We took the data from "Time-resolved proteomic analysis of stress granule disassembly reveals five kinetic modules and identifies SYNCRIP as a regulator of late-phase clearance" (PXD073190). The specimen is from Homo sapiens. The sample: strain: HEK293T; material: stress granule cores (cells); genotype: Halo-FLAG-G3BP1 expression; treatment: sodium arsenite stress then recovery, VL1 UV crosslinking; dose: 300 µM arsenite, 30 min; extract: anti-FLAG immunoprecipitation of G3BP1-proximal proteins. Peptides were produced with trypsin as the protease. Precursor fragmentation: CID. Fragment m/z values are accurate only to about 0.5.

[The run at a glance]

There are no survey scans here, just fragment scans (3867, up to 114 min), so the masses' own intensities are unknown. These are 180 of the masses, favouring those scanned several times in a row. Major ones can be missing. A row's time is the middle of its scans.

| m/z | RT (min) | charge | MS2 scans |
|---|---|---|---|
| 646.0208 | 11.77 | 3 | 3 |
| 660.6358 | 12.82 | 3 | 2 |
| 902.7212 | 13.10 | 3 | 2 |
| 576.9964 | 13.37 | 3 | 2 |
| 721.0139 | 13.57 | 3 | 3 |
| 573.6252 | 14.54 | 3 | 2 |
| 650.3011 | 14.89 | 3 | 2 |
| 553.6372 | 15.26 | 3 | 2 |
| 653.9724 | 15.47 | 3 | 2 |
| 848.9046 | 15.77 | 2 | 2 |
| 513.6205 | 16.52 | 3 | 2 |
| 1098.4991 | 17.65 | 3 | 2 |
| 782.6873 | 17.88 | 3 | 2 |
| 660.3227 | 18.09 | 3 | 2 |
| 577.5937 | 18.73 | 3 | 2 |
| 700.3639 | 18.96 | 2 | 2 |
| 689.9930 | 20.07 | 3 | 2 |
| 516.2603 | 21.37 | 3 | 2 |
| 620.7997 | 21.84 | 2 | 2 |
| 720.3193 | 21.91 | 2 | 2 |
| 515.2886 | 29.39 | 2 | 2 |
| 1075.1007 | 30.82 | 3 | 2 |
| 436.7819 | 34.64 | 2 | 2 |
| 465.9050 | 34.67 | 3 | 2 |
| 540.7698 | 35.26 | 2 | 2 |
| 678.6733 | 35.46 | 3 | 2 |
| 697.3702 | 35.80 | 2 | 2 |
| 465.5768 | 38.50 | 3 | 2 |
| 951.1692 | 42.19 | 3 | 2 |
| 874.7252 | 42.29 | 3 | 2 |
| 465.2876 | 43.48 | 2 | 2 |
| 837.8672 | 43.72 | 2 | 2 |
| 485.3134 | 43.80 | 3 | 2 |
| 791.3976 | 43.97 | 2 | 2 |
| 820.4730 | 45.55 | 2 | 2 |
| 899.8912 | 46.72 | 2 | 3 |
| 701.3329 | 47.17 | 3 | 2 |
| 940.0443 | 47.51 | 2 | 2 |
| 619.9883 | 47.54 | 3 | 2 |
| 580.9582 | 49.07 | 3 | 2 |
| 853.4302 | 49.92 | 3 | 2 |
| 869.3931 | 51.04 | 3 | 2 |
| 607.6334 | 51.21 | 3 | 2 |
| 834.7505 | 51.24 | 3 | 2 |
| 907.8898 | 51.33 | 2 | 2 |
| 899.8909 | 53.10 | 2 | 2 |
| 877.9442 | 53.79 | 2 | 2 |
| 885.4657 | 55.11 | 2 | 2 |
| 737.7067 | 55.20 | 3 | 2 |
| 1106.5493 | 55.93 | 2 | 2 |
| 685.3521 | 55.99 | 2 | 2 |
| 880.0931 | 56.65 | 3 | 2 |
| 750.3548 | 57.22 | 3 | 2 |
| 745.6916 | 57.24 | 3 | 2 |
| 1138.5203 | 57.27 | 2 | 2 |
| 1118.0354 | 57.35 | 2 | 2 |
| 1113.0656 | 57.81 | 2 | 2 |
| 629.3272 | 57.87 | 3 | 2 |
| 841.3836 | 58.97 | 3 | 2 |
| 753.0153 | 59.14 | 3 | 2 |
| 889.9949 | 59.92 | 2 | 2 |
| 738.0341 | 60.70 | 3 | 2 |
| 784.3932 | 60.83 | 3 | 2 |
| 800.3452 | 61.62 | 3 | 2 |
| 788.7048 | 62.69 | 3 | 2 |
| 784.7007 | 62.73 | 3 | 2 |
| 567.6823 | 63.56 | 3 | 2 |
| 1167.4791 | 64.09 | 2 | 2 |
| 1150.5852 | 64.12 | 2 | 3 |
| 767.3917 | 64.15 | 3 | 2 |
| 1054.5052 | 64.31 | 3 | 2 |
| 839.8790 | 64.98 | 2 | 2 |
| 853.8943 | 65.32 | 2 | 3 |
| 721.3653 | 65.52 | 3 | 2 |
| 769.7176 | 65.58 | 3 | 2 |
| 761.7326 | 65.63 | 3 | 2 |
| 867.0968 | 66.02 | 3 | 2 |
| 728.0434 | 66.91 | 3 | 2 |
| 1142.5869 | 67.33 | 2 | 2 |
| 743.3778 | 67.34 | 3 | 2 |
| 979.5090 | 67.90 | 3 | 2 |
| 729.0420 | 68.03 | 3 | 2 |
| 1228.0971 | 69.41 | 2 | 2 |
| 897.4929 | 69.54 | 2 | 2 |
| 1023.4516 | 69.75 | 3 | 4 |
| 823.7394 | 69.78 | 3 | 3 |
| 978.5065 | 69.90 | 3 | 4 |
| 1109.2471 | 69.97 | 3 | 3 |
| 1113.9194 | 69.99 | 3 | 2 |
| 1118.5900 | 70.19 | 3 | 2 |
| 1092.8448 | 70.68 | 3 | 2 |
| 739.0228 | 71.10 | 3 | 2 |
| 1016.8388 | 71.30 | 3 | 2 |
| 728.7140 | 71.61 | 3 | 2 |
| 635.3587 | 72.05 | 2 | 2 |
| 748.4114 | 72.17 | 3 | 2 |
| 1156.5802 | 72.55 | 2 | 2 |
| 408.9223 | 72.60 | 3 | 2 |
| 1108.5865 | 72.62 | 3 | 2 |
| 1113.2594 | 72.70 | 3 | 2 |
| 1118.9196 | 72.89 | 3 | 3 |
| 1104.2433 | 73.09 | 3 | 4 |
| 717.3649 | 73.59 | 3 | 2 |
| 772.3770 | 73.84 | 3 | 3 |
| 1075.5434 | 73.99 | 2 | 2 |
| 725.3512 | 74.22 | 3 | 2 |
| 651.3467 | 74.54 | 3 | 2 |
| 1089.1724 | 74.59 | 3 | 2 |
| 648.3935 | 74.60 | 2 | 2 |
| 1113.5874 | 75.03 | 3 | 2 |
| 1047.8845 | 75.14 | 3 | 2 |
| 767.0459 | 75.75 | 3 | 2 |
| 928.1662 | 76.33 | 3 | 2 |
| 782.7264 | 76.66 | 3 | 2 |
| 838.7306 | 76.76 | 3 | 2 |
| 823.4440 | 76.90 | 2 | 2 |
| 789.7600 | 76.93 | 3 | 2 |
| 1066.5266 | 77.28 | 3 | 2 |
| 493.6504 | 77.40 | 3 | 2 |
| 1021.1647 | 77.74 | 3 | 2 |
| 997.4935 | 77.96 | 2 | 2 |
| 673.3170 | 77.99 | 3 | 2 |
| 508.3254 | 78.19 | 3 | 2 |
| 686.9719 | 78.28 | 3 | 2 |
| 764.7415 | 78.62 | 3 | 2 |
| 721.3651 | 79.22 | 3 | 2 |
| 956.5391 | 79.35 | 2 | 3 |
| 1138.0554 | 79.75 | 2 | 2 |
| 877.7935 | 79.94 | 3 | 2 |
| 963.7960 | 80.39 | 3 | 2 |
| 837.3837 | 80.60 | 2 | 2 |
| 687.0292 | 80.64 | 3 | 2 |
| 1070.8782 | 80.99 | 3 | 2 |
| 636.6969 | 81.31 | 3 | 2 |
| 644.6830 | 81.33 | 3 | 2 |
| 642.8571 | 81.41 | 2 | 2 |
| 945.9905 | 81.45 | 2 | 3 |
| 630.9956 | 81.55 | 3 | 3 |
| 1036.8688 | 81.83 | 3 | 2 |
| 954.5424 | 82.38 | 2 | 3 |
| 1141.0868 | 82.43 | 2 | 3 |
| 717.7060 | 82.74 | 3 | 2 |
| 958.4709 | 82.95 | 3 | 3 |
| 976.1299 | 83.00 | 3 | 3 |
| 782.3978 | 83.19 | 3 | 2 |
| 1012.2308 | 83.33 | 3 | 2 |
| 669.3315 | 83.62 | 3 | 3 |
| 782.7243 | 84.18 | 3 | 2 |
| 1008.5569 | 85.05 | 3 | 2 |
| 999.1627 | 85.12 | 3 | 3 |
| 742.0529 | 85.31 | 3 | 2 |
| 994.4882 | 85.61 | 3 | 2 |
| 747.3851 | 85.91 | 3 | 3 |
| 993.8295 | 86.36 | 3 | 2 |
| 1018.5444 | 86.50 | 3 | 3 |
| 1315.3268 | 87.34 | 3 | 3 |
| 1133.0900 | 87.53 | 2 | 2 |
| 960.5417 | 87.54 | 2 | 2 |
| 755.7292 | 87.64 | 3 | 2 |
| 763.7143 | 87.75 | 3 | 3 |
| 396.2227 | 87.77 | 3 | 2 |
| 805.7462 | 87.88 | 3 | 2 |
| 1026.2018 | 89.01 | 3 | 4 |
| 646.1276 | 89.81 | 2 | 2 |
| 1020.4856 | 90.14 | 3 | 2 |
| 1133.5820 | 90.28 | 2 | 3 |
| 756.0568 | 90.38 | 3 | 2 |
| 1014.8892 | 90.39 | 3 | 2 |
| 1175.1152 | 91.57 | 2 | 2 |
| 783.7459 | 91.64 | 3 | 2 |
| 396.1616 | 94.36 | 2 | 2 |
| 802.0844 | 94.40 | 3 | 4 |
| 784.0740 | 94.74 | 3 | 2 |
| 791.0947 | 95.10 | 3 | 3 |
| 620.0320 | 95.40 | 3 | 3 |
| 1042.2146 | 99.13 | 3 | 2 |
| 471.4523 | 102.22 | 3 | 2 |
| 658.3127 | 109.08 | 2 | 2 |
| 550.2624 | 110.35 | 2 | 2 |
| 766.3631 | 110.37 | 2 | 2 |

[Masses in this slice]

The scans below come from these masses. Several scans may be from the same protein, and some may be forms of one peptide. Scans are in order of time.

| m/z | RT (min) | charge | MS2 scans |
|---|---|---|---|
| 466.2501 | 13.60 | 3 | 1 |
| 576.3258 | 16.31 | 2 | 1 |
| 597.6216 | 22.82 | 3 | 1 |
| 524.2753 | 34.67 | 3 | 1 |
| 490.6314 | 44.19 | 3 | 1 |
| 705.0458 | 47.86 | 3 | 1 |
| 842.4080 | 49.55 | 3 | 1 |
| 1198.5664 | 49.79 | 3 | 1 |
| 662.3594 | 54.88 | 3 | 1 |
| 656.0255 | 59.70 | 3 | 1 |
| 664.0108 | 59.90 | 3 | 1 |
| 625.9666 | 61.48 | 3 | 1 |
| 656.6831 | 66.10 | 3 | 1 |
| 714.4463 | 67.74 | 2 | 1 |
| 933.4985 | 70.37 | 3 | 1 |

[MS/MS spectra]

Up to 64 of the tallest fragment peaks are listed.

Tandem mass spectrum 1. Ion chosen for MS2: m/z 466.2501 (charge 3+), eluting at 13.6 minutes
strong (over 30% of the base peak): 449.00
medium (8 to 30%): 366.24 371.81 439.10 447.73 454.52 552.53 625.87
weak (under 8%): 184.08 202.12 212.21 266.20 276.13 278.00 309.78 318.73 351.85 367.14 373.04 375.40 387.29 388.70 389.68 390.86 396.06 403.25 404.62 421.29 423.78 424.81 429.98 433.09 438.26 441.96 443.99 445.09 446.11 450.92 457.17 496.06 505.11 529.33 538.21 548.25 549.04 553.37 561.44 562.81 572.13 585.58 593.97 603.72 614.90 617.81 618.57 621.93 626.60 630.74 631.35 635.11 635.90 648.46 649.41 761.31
Best match: M(+15.99)KLGSDISKHHK
Confidence: very strong, 99%
Peaks accounted for:
- 276.13: b2
- 375.40: y6(2+)
- 403.25: y3-H2O
- 421.29: y3
- 552.53: y10-H2O(2+)
- 561.44: y10(2+)
- 648.46: b6
- 649.41: b6 M+1

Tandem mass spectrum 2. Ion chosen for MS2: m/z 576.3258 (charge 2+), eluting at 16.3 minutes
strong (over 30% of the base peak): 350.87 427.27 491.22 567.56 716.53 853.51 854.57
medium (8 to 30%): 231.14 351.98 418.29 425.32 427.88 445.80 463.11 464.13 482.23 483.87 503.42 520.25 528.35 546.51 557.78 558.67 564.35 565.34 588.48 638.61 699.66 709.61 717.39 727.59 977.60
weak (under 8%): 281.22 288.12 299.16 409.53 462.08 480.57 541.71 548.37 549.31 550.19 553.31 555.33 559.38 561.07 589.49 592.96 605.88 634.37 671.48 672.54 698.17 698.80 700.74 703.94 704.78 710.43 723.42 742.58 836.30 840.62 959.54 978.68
Best match: LGKHQYLHR
Confidence: very strong, 99%
Peaks accounted for:
- 281.22: b3-H2O
- 299.16: b3
- 418.29: b4-H2O
- 425.32: y3
- 427.27: y6(2+)
- 491.22: y7(2+)
- 564.35: b5
- 567.56: p-H2O(2+)
- 588.48: y4
- 589.49: y4 M+1
- 716.53: y5
- 717.39: y5 M+1
- 727.59: b6
- 840.62: b7
- 853.51: y6
- 854.57: y6 M+1
- 959.54: b8-H2O
- 977.60: b8
- 978.68: b8 M+1

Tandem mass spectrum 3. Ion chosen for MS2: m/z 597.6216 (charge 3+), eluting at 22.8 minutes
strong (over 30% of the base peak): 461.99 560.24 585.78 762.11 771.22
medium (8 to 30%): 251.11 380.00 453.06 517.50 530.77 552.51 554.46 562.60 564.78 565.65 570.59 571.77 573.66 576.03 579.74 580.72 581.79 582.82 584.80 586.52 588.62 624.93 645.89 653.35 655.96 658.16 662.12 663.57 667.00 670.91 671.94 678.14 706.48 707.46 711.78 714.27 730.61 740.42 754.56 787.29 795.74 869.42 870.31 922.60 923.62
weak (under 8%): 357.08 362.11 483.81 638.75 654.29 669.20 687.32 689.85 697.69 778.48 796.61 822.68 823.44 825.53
Best match: IHEGC(+57.02)E(+14.02)EPATHNALAK
Confidence: moderate, 65%
Could also be: IHEGC(+57.02)EE(+14.02)PATHNALAK [very weak, 15%]; IHE(+14.02)GC(+57.02)EEPATHNALAK [very weak, 5%]
Positional isomers that this scan does not fully resolve.
Peaks accounted for (best match):
- 251.11: b2
- 461.99: y9(2+)
- 483.81: b8(2+)
- 560.24: y15(3+)
- 653.35: y6
- 654.29: y6 M+1
- 678.14: y12(2+)
- 706.48: y13(2+)
- 740.42: b6
- 754.56: y7
- 762.11: y14-H2O(2+)
- 771.22: y14(2+)
- 778.48: b14-H2O(2+)
- 825.53: y8
- 869.42: b7
- 870.31: b7 M+1
- 922.60: y9
- 923.62: y9 M+1

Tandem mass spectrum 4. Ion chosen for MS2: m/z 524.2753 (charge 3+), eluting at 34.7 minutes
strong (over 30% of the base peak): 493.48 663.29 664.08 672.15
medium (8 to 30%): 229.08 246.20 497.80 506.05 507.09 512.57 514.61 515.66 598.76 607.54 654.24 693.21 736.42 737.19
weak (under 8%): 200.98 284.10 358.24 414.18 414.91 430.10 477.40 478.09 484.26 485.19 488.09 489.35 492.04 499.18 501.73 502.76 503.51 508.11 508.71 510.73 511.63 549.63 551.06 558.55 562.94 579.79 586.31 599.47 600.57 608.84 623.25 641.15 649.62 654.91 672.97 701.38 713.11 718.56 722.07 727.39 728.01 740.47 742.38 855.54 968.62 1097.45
Best match: VEELDRKYYEVK
Confidence: very strong, 99%
Peaks accounted for:
- 229.08: b2
- 246.20: y2
- 493.48: y7(2+)
- 551.06: y8(2+)
- 586.31: b5
- 607.54: y9(2+)
- 654.24: b10-H2O(2+)
- 663.29: b10(2+)
- 672.15: y10(2+)
- 701.38: y5
- 713.11: b11(2+)
- 736.42: y11(2+)
- 742.38: b6

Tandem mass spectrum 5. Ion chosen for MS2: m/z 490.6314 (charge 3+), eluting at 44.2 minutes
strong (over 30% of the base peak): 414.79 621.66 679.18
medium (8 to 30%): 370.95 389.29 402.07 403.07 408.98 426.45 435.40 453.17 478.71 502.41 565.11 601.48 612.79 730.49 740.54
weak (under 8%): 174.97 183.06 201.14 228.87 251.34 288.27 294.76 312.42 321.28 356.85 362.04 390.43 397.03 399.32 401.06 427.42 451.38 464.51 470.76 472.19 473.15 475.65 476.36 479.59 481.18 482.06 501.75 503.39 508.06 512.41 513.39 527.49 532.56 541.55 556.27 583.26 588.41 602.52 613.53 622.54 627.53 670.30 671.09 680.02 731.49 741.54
Best match: LDLNRKEVLTLR
Confidence: very strong, 99%
Peaks accounted for:
- 201.14: a2
- 288.27: y2
- 370.95: b6(2+)
- 389.29: y3
- 390.43: y3 M+1
- 414.79: y10(3+)
- 426.45: b7-H2O(2+)
- 435.40: b7(2+)
- 453.17: y11(3+)
- 502.41: y4
- 503.39: y4 M+1
- 565.11: y9(2+)
- 601.48: y5
- 602.52: y5 M+1
- 621.66: y10(2+)
- 679.18: y11(2+)
- 730.49: y6
- 731.49: y6 M+1
- 740.54: b6
- 741.54: b6 M+1

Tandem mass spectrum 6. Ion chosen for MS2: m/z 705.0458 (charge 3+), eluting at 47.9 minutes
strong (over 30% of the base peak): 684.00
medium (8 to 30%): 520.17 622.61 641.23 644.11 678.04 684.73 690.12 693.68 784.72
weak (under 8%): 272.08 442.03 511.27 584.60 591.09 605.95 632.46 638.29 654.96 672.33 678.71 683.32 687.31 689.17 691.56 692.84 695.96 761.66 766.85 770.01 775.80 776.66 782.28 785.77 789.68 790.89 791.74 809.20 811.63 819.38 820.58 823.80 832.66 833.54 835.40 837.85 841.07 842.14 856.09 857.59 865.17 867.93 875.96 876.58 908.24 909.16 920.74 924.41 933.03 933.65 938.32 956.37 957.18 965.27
Best match: ALNSM(+15.99)GQDLERPLELRVR
Confidence: very strong, 99%
Peaks accounted for:
- 520.17: y8(2+)
- 641.23: y10(2+)
- 644.11: y16(3+)
- 672.33: y5

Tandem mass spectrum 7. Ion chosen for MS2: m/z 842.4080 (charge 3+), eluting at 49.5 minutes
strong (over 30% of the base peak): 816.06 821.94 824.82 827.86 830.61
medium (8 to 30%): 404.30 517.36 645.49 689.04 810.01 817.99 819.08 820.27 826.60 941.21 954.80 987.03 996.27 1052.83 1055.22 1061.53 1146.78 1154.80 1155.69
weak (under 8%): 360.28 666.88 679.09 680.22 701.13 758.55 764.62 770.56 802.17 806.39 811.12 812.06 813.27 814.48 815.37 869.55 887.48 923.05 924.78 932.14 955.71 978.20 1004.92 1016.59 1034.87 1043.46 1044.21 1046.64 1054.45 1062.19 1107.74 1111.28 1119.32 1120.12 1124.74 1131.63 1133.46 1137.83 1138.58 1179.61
Best match: unassigned

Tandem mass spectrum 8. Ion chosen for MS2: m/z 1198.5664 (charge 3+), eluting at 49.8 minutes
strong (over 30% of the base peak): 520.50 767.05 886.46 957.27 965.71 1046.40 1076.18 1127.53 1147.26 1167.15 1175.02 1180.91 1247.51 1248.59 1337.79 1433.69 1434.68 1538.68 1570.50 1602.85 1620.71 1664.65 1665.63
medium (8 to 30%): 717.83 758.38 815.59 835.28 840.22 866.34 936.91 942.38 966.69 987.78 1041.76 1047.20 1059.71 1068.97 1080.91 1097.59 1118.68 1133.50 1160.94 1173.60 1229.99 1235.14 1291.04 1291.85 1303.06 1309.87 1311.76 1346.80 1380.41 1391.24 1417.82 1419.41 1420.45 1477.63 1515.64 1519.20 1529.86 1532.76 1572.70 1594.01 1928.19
Best match: TLLEGEESRMSGE(+14.02)C(+57.02)APNVSVSVSTSHTTISGGGSR
Confidence: very weak, 15%
Could also be: TLLEGEESR(+14.02)MSGEC(+57.02)APNVSVSVSTSHTTISGGGSR [very weak, 5%]; TLLE(+14.02)GEESRMSGEC(+57.02)APNVSVSVSTSHTTISGGGSR [very weak, 5%]; TLLEGE(+14.02)ESRMSGEC(+57.02)APNVSVSVSTSHTTISGGGSR [very weak, 5%]
Positional isomers that this scan does not fully resolve.
Peaks accounted for (best match):
- 520.50: y6
- 717.83: b13(2+) or y15(2+)
- 767.05: y16(2+)
- 835.28: y9
- 965.71: y20(2+)
- 987.78: b18(2+) or b28(3+)
- 1059.71: y11
- 1080.91: y22(2+) or b20(2+)
- 1127.53: y33(3+)
- 1180.91: y24(2+)
- 1247.51: y13
- 1248.59: y13 M+1
- 1303.06: b25-NH3(2+) or b25-H2O(2+)
- 1311.76: b25(2+)
- 1346.80: y14
- 1380.41: b26(2+)
- 1433.69: y15 or b13
- 1532.76: y16
- 1572.70: b30-NH3(2+) or b30-H2O(2+)
- 1664.65: b15
- 1665.63: b15 M+1

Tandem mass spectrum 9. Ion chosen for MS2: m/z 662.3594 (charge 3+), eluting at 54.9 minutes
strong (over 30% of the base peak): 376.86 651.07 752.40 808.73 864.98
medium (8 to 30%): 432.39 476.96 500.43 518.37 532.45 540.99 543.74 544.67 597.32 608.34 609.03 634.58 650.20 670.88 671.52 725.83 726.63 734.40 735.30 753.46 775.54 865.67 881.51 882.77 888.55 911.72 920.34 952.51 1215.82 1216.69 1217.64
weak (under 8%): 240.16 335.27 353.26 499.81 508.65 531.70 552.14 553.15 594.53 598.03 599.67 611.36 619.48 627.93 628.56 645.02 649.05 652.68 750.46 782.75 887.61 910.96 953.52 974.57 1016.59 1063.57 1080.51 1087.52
Best match: QKLFQFLQAEPHNSLGK
Confidence: very strong, 99%
Peaks accounted for:
- 240.16: b2-NH3
- 353.26: b3-NH3
- 376.86: y7(2+)
- 432.39: y8-H2O(2+)
- 476.96: y9(2+)
- 500.43: b4-NH3 or y5-H2O
- 518.37: y5
- 540.99: y10(2+)
- 543.74: b9-H2O(2+)
- 597.32: y11(2+)
- 670.88: y12(2+)
- 734.40: b12(2+) or y7-H2O
- 735.30: y13(2+) or y7-NH3
- 752.40: y7
- 753.46: y7 M+1
- 775.54: b6-NH3
- 808.73: y14(2+)
- 864.98: y15(2+)
- 881.51: y8
- 882.77: b15-H2O(2+)
- 887.61: b7-H2O
- 888.55: b7-NH3
- 910.96: b16-H2O(2+)
- 920.34: b16(2+) or y16-H2O(2+)
- 952.51: y9
- 953.52: y9 M+1
- 1016.59: b8-NH3
- 1063.57: y10-NH3
- 1080.51: y10

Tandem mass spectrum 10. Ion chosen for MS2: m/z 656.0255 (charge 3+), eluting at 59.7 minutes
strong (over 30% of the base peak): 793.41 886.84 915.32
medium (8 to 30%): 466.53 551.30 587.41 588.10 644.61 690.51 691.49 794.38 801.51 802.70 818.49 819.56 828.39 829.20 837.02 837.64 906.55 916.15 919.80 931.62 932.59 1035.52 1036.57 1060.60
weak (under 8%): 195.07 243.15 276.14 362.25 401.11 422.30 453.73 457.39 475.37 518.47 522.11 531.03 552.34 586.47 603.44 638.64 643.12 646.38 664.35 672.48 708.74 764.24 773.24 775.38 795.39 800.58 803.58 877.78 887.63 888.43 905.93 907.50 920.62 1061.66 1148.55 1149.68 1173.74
Best match: HGVQELEIELQSQLSKK
Confidence: very strong, 99%
Peaks accounted for:
- 195.07: b2
- 362.25: y3
- 422.30: b4
- 453.73: b8(2+)
- 466.53: y8(2+)
- 475.37: y4
- 518.47: b9(2+)
- 531.03: y9(2+)
- 551.30: b5
- 552.34: b5 M+1
- 586.47: y5-NH3
- 587.41: y10(2+)
- 603.44: y5
- 646.38: b6-H2O
- 664.35: b6
- 672.48: y6-H2O
- 690.51: y6
- 691.49: y6 M+1
- 775.38: b7-H2O
- 793.41: b7
- 794.38: b7 M+1
- 800.58: y7-H2O
- 801.51: y7-NH3
- 818.49: y7
- 819.56: y7 M+1
- 837.02: y14(2+)
- 886.84: y15(2+)
- 906.55: b8
- 907.50: b8 M+1
- 915.32: y16(2+)
- 931.62: y8
- 932.59: y8 M+1
- 1035.52: b9
- 1036.57: b9 M+1
- 1060.60: y9
- 1061.66: y9 M+1
- 1148.55: b10
- 1149.68: b10 M+1
- 1173.74: y10

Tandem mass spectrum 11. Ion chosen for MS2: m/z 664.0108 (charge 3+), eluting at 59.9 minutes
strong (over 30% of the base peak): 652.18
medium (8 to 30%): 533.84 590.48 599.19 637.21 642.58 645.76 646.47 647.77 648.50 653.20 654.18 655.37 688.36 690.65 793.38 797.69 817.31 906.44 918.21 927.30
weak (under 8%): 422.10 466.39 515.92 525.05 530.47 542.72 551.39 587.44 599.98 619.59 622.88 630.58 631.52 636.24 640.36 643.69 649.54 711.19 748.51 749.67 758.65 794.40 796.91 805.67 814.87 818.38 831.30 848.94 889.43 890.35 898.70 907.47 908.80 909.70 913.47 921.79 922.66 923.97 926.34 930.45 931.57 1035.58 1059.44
Compared with scan 10, the neutral mass is about 23.96 Da heavier. The peaks in common include scan 10's y6. Moved by the same mass, divided by the ion's charge: that scan's b6 to 688.36, b7 to 817.31, b8 to 930.45, b9 to 1059.44, y15(2+) to 898.70.
Best match: HGVQELEIELQSQLSKK plus an aluminium ion in place of three protons (+23.958 Da), site not determined
Confidence: strong, 90%
Peaks accounted for:
- 652.18: y11(2+)
- 688.36: b6
- 690.65: y6
- 817.31: b7
- 898.70: y15(2+)
- 918.21: y16-H2O(2+)
- 927.30: y16(2+)
- 930.45: b8
- 1059.44: b9

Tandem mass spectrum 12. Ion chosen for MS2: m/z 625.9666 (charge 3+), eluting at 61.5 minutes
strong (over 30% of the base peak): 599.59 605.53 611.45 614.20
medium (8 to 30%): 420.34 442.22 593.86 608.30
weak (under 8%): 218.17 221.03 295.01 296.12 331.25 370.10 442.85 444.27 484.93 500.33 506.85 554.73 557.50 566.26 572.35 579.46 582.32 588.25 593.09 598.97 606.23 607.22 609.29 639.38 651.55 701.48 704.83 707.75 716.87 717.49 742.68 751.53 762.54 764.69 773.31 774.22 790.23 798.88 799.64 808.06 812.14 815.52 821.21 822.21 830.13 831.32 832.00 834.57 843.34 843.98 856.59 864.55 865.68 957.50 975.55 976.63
Best match: not identified

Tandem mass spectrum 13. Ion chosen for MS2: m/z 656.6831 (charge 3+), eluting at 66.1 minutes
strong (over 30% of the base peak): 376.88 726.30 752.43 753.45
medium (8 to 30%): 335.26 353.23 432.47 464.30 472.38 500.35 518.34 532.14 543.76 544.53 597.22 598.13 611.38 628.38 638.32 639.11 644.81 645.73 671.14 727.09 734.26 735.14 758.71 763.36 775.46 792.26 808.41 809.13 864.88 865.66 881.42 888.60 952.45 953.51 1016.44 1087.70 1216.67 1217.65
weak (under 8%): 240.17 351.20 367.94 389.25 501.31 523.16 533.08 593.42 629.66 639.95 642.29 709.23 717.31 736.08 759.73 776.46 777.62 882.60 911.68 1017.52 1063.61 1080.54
Against scan 9, the neutral mass is about 17.03 Da lighter. Recurring here: that scan's y7(2+), y8, y9, y10, y11(2+), y12(2+), y14(2+) and y15(2+).
Best match: (-17.03)-QKLFQFLQAEPHNSLGK
Confidence: very strong, 99%
Peaks accounted for:
- 240.17: b2
- 335.26: b3-H2O
- 353.23: b3
- 376.88: y7(2+)
- 500.35: b4 or y5-H2O
- 518.34: y5
- 544.53: b9(2+)
- 597.22: y11(2+)
- 611.38: b5-NH3
- 628.38: b5
- 638.32: y6-NH3
- 671.14: y12(2+)
- 726.30: b12(2+)
- 735.14: y13(2+)
- 752.43: y7
- 753.45: y7 M+1
- 775.46: b6
- 776.46: b6 M+1
- 808.41: y14(2+)
- 864.88: y15(2+)
- 881.42: y8
- 882.60: y8 M+1
- 888.60: b7
- 911.68: b16(2+)
- 952.45: y9
- 953.51: y9 M+1
- 1016.44: b8
- 1017.52: b8 M+1
- 1063.61: y10-NH3
- 1080.54: y10
- 1087.70: b9
- 1216.67: b10
- 1217.65: b10 M+1

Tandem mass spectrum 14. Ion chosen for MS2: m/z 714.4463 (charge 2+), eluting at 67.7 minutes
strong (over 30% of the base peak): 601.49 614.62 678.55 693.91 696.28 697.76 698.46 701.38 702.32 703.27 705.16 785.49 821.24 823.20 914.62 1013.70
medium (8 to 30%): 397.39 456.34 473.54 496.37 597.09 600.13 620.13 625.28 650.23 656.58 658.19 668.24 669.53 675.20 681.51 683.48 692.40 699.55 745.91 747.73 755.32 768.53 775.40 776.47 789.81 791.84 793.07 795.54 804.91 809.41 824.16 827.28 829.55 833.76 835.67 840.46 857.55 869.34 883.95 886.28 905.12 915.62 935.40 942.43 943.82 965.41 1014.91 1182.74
Best match: TVTLVEAIKQVVK
Confidence: very strong, 99%
Peaks accounted for:
- 397.39: b4-H2O
- 456.34: y4-NH3
- 473.54: y4
- 496.37: b5-H2O
- 601.49: y5
- 614.62: y11(2+)
- 705.16: p-H2O(2+)
- 768.53: y7-NH3
- 785.49: y7
- 914.62: y8
- 915.62: y8 M+1
- 1013.70: y9
- 1182.74: b11

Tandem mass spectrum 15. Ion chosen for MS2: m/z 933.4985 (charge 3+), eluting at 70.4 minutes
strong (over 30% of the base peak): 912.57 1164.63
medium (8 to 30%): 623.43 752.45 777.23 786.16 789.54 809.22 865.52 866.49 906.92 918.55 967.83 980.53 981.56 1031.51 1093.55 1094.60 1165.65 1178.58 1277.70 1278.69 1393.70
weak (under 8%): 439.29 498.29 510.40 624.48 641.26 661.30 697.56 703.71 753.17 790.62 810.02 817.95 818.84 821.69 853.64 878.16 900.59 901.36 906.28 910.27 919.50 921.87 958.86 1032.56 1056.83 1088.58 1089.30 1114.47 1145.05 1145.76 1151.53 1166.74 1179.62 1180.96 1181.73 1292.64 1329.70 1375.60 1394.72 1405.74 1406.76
Best match: LLRDYQELM(+15.99)NTKLALDLEIATYR
Confidence: very strong, 99%
Peaks accounted for:
- 439.29: y3
- 498.29: b4
- 510.40: y4
- 623.43: y5
- 624.48: y5 M+1
- 661.30: b5
- 697.56: b11(2+)
- 752.45: y6
- 789.54: b6
- 790.62: b6 M+1
- 809.22: b13-H2O(2+)
- 817.95: b13(2+)
- 853.64: b14(2+)
- 865.52: y7
- 866.49: y7 M+1
- 918.55: b7
- 919.50: b7 M+1
- 967.83: b16(2+)
- 980.53: y8
- 981.56: y8 M+1
- 1031.51: b8
- 1032.56: b8 M+1
- 1088.58: b18(2+)
- 1093.55: y9
- 1094.60: y9 M+1
- 1145.05: b19(2+)
- 1164.63: y10
- 1165.65: y10 M+1
- 1178.58: b9
- 1179.62: b9 M+1
- 1277.70: y11
- 1278.69: y11 M+1
- 1292.64: b10
- 1393.70: b11
- 1394.72: b11 M+1
- 1405.74: y12
- 1406.76: y12 M+1

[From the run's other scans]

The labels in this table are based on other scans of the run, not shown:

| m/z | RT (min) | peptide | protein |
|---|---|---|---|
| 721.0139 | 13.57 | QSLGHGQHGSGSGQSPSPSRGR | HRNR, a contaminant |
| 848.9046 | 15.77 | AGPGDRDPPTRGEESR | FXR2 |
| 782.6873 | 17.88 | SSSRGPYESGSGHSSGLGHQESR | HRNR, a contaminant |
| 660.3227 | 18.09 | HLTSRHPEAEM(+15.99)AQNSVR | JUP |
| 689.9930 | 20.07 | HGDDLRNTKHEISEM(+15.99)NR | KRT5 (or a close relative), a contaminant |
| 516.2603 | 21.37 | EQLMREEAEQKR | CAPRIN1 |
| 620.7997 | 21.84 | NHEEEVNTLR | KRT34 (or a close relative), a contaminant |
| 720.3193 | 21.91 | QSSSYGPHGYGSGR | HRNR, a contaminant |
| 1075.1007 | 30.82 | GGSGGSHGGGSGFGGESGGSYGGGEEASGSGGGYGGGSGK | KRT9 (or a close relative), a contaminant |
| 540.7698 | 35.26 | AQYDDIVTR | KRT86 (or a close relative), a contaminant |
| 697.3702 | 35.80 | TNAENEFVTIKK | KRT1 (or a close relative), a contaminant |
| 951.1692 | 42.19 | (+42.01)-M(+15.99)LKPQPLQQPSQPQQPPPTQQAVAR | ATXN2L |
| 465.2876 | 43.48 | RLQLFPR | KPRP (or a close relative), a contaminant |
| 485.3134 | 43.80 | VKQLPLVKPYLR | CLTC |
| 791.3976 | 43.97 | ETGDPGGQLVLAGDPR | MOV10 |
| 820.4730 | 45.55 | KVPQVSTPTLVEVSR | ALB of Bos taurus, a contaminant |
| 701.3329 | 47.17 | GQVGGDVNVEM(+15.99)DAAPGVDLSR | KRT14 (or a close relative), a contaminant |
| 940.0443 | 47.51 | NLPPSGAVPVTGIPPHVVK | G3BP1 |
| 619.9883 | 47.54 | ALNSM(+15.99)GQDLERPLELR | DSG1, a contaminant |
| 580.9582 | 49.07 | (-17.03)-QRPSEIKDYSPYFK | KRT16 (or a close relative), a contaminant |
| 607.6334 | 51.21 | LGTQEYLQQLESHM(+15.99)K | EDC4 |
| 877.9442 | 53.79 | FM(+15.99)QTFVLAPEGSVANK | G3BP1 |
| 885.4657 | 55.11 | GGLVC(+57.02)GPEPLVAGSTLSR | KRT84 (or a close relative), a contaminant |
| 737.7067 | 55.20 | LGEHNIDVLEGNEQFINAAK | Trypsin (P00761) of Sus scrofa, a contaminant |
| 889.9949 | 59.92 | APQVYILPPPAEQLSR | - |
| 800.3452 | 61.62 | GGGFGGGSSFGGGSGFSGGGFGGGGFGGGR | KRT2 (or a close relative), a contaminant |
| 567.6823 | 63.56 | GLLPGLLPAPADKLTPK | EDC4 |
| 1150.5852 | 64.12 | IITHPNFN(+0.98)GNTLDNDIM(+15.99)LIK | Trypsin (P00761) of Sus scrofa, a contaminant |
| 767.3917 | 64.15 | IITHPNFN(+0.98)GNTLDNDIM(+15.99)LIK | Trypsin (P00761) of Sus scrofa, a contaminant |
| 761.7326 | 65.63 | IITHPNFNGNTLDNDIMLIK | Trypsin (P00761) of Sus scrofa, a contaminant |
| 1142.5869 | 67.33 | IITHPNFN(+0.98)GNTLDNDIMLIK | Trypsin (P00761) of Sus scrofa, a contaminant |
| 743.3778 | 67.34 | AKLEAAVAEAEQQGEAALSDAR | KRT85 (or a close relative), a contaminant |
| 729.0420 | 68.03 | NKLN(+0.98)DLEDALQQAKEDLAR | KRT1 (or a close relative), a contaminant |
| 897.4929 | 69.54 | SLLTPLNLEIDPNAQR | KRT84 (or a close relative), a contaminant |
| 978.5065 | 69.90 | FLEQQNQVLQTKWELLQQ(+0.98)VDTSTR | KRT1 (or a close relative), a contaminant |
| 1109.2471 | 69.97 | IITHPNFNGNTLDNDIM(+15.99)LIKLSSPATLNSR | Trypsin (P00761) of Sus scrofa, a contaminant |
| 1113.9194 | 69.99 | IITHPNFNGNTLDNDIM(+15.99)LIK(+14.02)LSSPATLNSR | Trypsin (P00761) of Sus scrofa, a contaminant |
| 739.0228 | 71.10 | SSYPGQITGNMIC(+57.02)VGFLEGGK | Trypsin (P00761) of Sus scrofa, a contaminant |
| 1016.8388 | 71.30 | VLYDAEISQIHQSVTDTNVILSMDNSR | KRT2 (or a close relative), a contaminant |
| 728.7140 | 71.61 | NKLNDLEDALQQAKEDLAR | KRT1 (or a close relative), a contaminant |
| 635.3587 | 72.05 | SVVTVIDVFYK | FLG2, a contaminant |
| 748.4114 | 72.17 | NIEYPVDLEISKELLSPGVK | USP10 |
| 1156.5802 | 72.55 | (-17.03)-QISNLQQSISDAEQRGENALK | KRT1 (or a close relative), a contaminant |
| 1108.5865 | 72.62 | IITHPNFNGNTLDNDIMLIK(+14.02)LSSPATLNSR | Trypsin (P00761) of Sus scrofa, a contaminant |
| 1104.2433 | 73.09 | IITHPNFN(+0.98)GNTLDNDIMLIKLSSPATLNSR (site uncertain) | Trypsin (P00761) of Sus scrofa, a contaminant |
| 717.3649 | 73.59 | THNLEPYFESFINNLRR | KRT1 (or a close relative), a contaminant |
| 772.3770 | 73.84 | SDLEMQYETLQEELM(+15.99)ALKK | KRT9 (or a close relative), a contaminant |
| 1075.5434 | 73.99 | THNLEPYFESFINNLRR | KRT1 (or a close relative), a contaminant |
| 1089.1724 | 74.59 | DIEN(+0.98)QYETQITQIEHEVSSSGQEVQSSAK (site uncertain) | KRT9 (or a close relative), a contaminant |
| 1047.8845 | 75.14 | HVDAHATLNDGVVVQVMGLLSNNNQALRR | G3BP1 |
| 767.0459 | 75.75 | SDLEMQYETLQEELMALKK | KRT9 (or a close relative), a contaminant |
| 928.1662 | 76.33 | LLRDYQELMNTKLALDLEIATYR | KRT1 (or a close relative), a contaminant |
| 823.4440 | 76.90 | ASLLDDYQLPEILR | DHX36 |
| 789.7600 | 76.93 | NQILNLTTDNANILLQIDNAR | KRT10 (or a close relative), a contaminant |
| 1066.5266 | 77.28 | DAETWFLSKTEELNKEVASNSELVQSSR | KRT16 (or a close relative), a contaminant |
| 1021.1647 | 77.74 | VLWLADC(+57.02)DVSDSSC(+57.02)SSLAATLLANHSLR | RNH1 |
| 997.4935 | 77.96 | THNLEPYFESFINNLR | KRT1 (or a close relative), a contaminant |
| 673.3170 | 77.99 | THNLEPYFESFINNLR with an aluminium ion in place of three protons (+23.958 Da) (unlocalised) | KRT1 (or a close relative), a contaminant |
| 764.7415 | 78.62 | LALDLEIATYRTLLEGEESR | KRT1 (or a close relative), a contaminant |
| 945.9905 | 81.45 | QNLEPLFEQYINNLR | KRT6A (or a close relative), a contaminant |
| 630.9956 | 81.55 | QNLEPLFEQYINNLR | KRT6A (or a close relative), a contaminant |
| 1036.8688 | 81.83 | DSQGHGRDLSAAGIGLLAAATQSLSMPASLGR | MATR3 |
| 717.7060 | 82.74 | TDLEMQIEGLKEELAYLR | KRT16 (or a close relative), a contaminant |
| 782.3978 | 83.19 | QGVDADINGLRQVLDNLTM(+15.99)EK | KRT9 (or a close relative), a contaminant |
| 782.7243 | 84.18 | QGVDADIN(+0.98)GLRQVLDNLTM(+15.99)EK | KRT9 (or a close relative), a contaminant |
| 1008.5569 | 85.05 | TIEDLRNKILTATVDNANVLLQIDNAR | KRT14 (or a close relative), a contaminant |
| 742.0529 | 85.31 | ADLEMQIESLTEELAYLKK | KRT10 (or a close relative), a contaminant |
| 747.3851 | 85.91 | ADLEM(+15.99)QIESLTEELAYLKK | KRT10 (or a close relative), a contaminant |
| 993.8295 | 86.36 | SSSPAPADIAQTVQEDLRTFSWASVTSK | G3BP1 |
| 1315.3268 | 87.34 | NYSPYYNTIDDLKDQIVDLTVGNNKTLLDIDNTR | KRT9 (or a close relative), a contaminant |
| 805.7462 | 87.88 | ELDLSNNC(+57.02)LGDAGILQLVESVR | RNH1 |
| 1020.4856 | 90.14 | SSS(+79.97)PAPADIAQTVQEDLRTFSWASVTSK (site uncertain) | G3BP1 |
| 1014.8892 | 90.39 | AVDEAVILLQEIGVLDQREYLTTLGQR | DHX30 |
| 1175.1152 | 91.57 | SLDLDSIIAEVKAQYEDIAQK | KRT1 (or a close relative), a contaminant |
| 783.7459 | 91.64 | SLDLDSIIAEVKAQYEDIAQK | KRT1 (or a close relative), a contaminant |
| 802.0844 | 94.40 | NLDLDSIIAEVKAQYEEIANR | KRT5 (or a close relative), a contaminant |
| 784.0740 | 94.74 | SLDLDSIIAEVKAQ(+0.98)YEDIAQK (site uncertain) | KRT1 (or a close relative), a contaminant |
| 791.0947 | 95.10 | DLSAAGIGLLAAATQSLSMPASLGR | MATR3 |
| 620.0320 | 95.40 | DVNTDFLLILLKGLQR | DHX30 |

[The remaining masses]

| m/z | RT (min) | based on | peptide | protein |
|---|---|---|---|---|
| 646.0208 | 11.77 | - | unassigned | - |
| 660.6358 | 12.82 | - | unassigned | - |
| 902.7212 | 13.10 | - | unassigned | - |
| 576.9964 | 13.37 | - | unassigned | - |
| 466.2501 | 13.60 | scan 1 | M(+15.99)KLGSDISKHHK | MOV10 |
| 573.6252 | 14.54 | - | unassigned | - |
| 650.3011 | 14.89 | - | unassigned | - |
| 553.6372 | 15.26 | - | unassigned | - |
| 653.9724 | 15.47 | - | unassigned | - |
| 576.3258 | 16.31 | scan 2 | LGKHQYLHR | DHX30 |
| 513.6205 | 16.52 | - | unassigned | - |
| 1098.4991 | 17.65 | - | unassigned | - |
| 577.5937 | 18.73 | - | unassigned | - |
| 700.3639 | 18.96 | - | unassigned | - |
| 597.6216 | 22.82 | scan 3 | IHEGC(+57.02)E(+14.02)EPATHNALAK (site uncertain) | CLTC |
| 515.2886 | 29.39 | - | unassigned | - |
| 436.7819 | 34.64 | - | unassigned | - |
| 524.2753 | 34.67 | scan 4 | VEELDRKYYEVK | SMC3 |
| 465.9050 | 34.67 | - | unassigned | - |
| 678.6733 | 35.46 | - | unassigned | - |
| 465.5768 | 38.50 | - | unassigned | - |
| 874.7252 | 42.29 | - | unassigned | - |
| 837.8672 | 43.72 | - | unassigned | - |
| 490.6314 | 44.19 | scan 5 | LDLNRKEVLTLR | MOV10 |
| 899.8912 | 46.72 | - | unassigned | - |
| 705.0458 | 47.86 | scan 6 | ALNSM(+15.99)GQDLERPLELRVR | DSG1, a contaminant |
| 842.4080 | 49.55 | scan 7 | unassigned | - |
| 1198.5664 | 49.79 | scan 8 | TLLEGEESRMSGE(+14.02)C(+57.02)APNVSVSVSTSHTTISGGGSR (only a guess) | KRT1 (or a close relative), a contaminant, if the peptide is right |
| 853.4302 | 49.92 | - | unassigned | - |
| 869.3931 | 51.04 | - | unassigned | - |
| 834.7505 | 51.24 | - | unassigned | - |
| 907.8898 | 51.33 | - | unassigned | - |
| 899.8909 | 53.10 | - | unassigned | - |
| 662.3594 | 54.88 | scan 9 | QKLFQFLQAEPHNSLGK | EDC4 |
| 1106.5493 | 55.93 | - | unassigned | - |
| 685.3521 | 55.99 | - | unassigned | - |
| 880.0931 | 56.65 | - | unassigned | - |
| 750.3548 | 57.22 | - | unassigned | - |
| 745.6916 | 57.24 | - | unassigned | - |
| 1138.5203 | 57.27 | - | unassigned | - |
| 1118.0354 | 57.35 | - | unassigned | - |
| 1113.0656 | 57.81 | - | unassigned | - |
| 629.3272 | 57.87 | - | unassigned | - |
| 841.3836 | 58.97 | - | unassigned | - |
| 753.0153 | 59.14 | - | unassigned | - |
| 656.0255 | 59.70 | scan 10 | HGVQELEIELQSQLSKK | KRT9 (or a close relative), a contaminant |
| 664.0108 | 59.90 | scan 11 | HGVQELEIELQSQLSKK plus an aluminium ion in place of three protons (+23.958 Da), site not determined | KRT9 (or a close relative), a contaminant |
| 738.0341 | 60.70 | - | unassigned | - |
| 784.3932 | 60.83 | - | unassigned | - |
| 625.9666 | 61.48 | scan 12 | unassigned | - |
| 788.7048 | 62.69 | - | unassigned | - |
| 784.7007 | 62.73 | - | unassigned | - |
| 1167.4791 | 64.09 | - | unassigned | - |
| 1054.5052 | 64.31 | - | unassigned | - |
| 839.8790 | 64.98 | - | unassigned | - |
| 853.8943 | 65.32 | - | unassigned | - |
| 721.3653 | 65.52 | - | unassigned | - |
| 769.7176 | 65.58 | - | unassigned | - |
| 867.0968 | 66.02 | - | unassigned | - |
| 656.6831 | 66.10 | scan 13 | (-17.03)-QKLFQFLQAEPHNSLGK | EDC4 |
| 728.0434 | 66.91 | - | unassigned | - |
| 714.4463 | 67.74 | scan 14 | TVTLVEAIKQVVK | MOV10 |
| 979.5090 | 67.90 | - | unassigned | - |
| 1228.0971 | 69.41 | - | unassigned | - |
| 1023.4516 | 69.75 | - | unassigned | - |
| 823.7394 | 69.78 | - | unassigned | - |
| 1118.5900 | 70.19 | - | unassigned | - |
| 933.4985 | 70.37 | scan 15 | LLRDYQELM(+15.99)NTKLALDLEIATYR | KRT1 (or a close relative), a contaminant |
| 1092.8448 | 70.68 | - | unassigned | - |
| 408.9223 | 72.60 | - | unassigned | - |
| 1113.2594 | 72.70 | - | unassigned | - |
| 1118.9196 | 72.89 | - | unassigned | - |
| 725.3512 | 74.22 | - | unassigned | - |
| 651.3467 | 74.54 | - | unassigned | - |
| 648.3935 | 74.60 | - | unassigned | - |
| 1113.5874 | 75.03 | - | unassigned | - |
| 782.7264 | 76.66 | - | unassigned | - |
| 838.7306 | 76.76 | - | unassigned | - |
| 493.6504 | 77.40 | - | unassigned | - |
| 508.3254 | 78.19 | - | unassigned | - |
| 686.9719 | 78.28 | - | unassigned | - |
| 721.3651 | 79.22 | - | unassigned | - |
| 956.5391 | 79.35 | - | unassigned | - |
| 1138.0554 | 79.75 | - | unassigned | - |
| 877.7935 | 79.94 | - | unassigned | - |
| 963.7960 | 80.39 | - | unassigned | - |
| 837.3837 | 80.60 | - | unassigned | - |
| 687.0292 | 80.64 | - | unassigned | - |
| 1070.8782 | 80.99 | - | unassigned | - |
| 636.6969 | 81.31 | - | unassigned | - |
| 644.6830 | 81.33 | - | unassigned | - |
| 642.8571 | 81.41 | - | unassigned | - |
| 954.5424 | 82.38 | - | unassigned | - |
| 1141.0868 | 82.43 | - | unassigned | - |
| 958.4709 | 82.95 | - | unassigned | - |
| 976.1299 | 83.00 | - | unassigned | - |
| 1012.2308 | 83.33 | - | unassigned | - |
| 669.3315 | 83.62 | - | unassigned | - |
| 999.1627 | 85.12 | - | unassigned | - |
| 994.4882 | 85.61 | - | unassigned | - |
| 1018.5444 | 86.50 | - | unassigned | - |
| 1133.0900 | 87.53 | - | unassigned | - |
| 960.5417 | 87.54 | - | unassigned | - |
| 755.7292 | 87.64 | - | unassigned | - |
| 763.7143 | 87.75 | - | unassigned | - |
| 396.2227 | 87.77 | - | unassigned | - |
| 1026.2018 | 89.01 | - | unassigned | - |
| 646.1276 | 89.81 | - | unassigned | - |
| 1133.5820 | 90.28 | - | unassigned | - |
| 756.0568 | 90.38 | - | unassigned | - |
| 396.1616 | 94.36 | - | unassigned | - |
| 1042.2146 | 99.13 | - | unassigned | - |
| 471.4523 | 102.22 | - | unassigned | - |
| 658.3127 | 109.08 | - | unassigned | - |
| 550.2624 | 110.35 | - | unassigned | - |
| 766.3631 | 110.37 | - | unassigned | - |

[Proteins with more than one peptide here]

- Scans 1, 5 and 14: 3 peptides of Helicase MOV-10 (MOV10, Q9HCE1). These scans cover residues 93-104, 143-154 and 531-543 of its 1003 residues.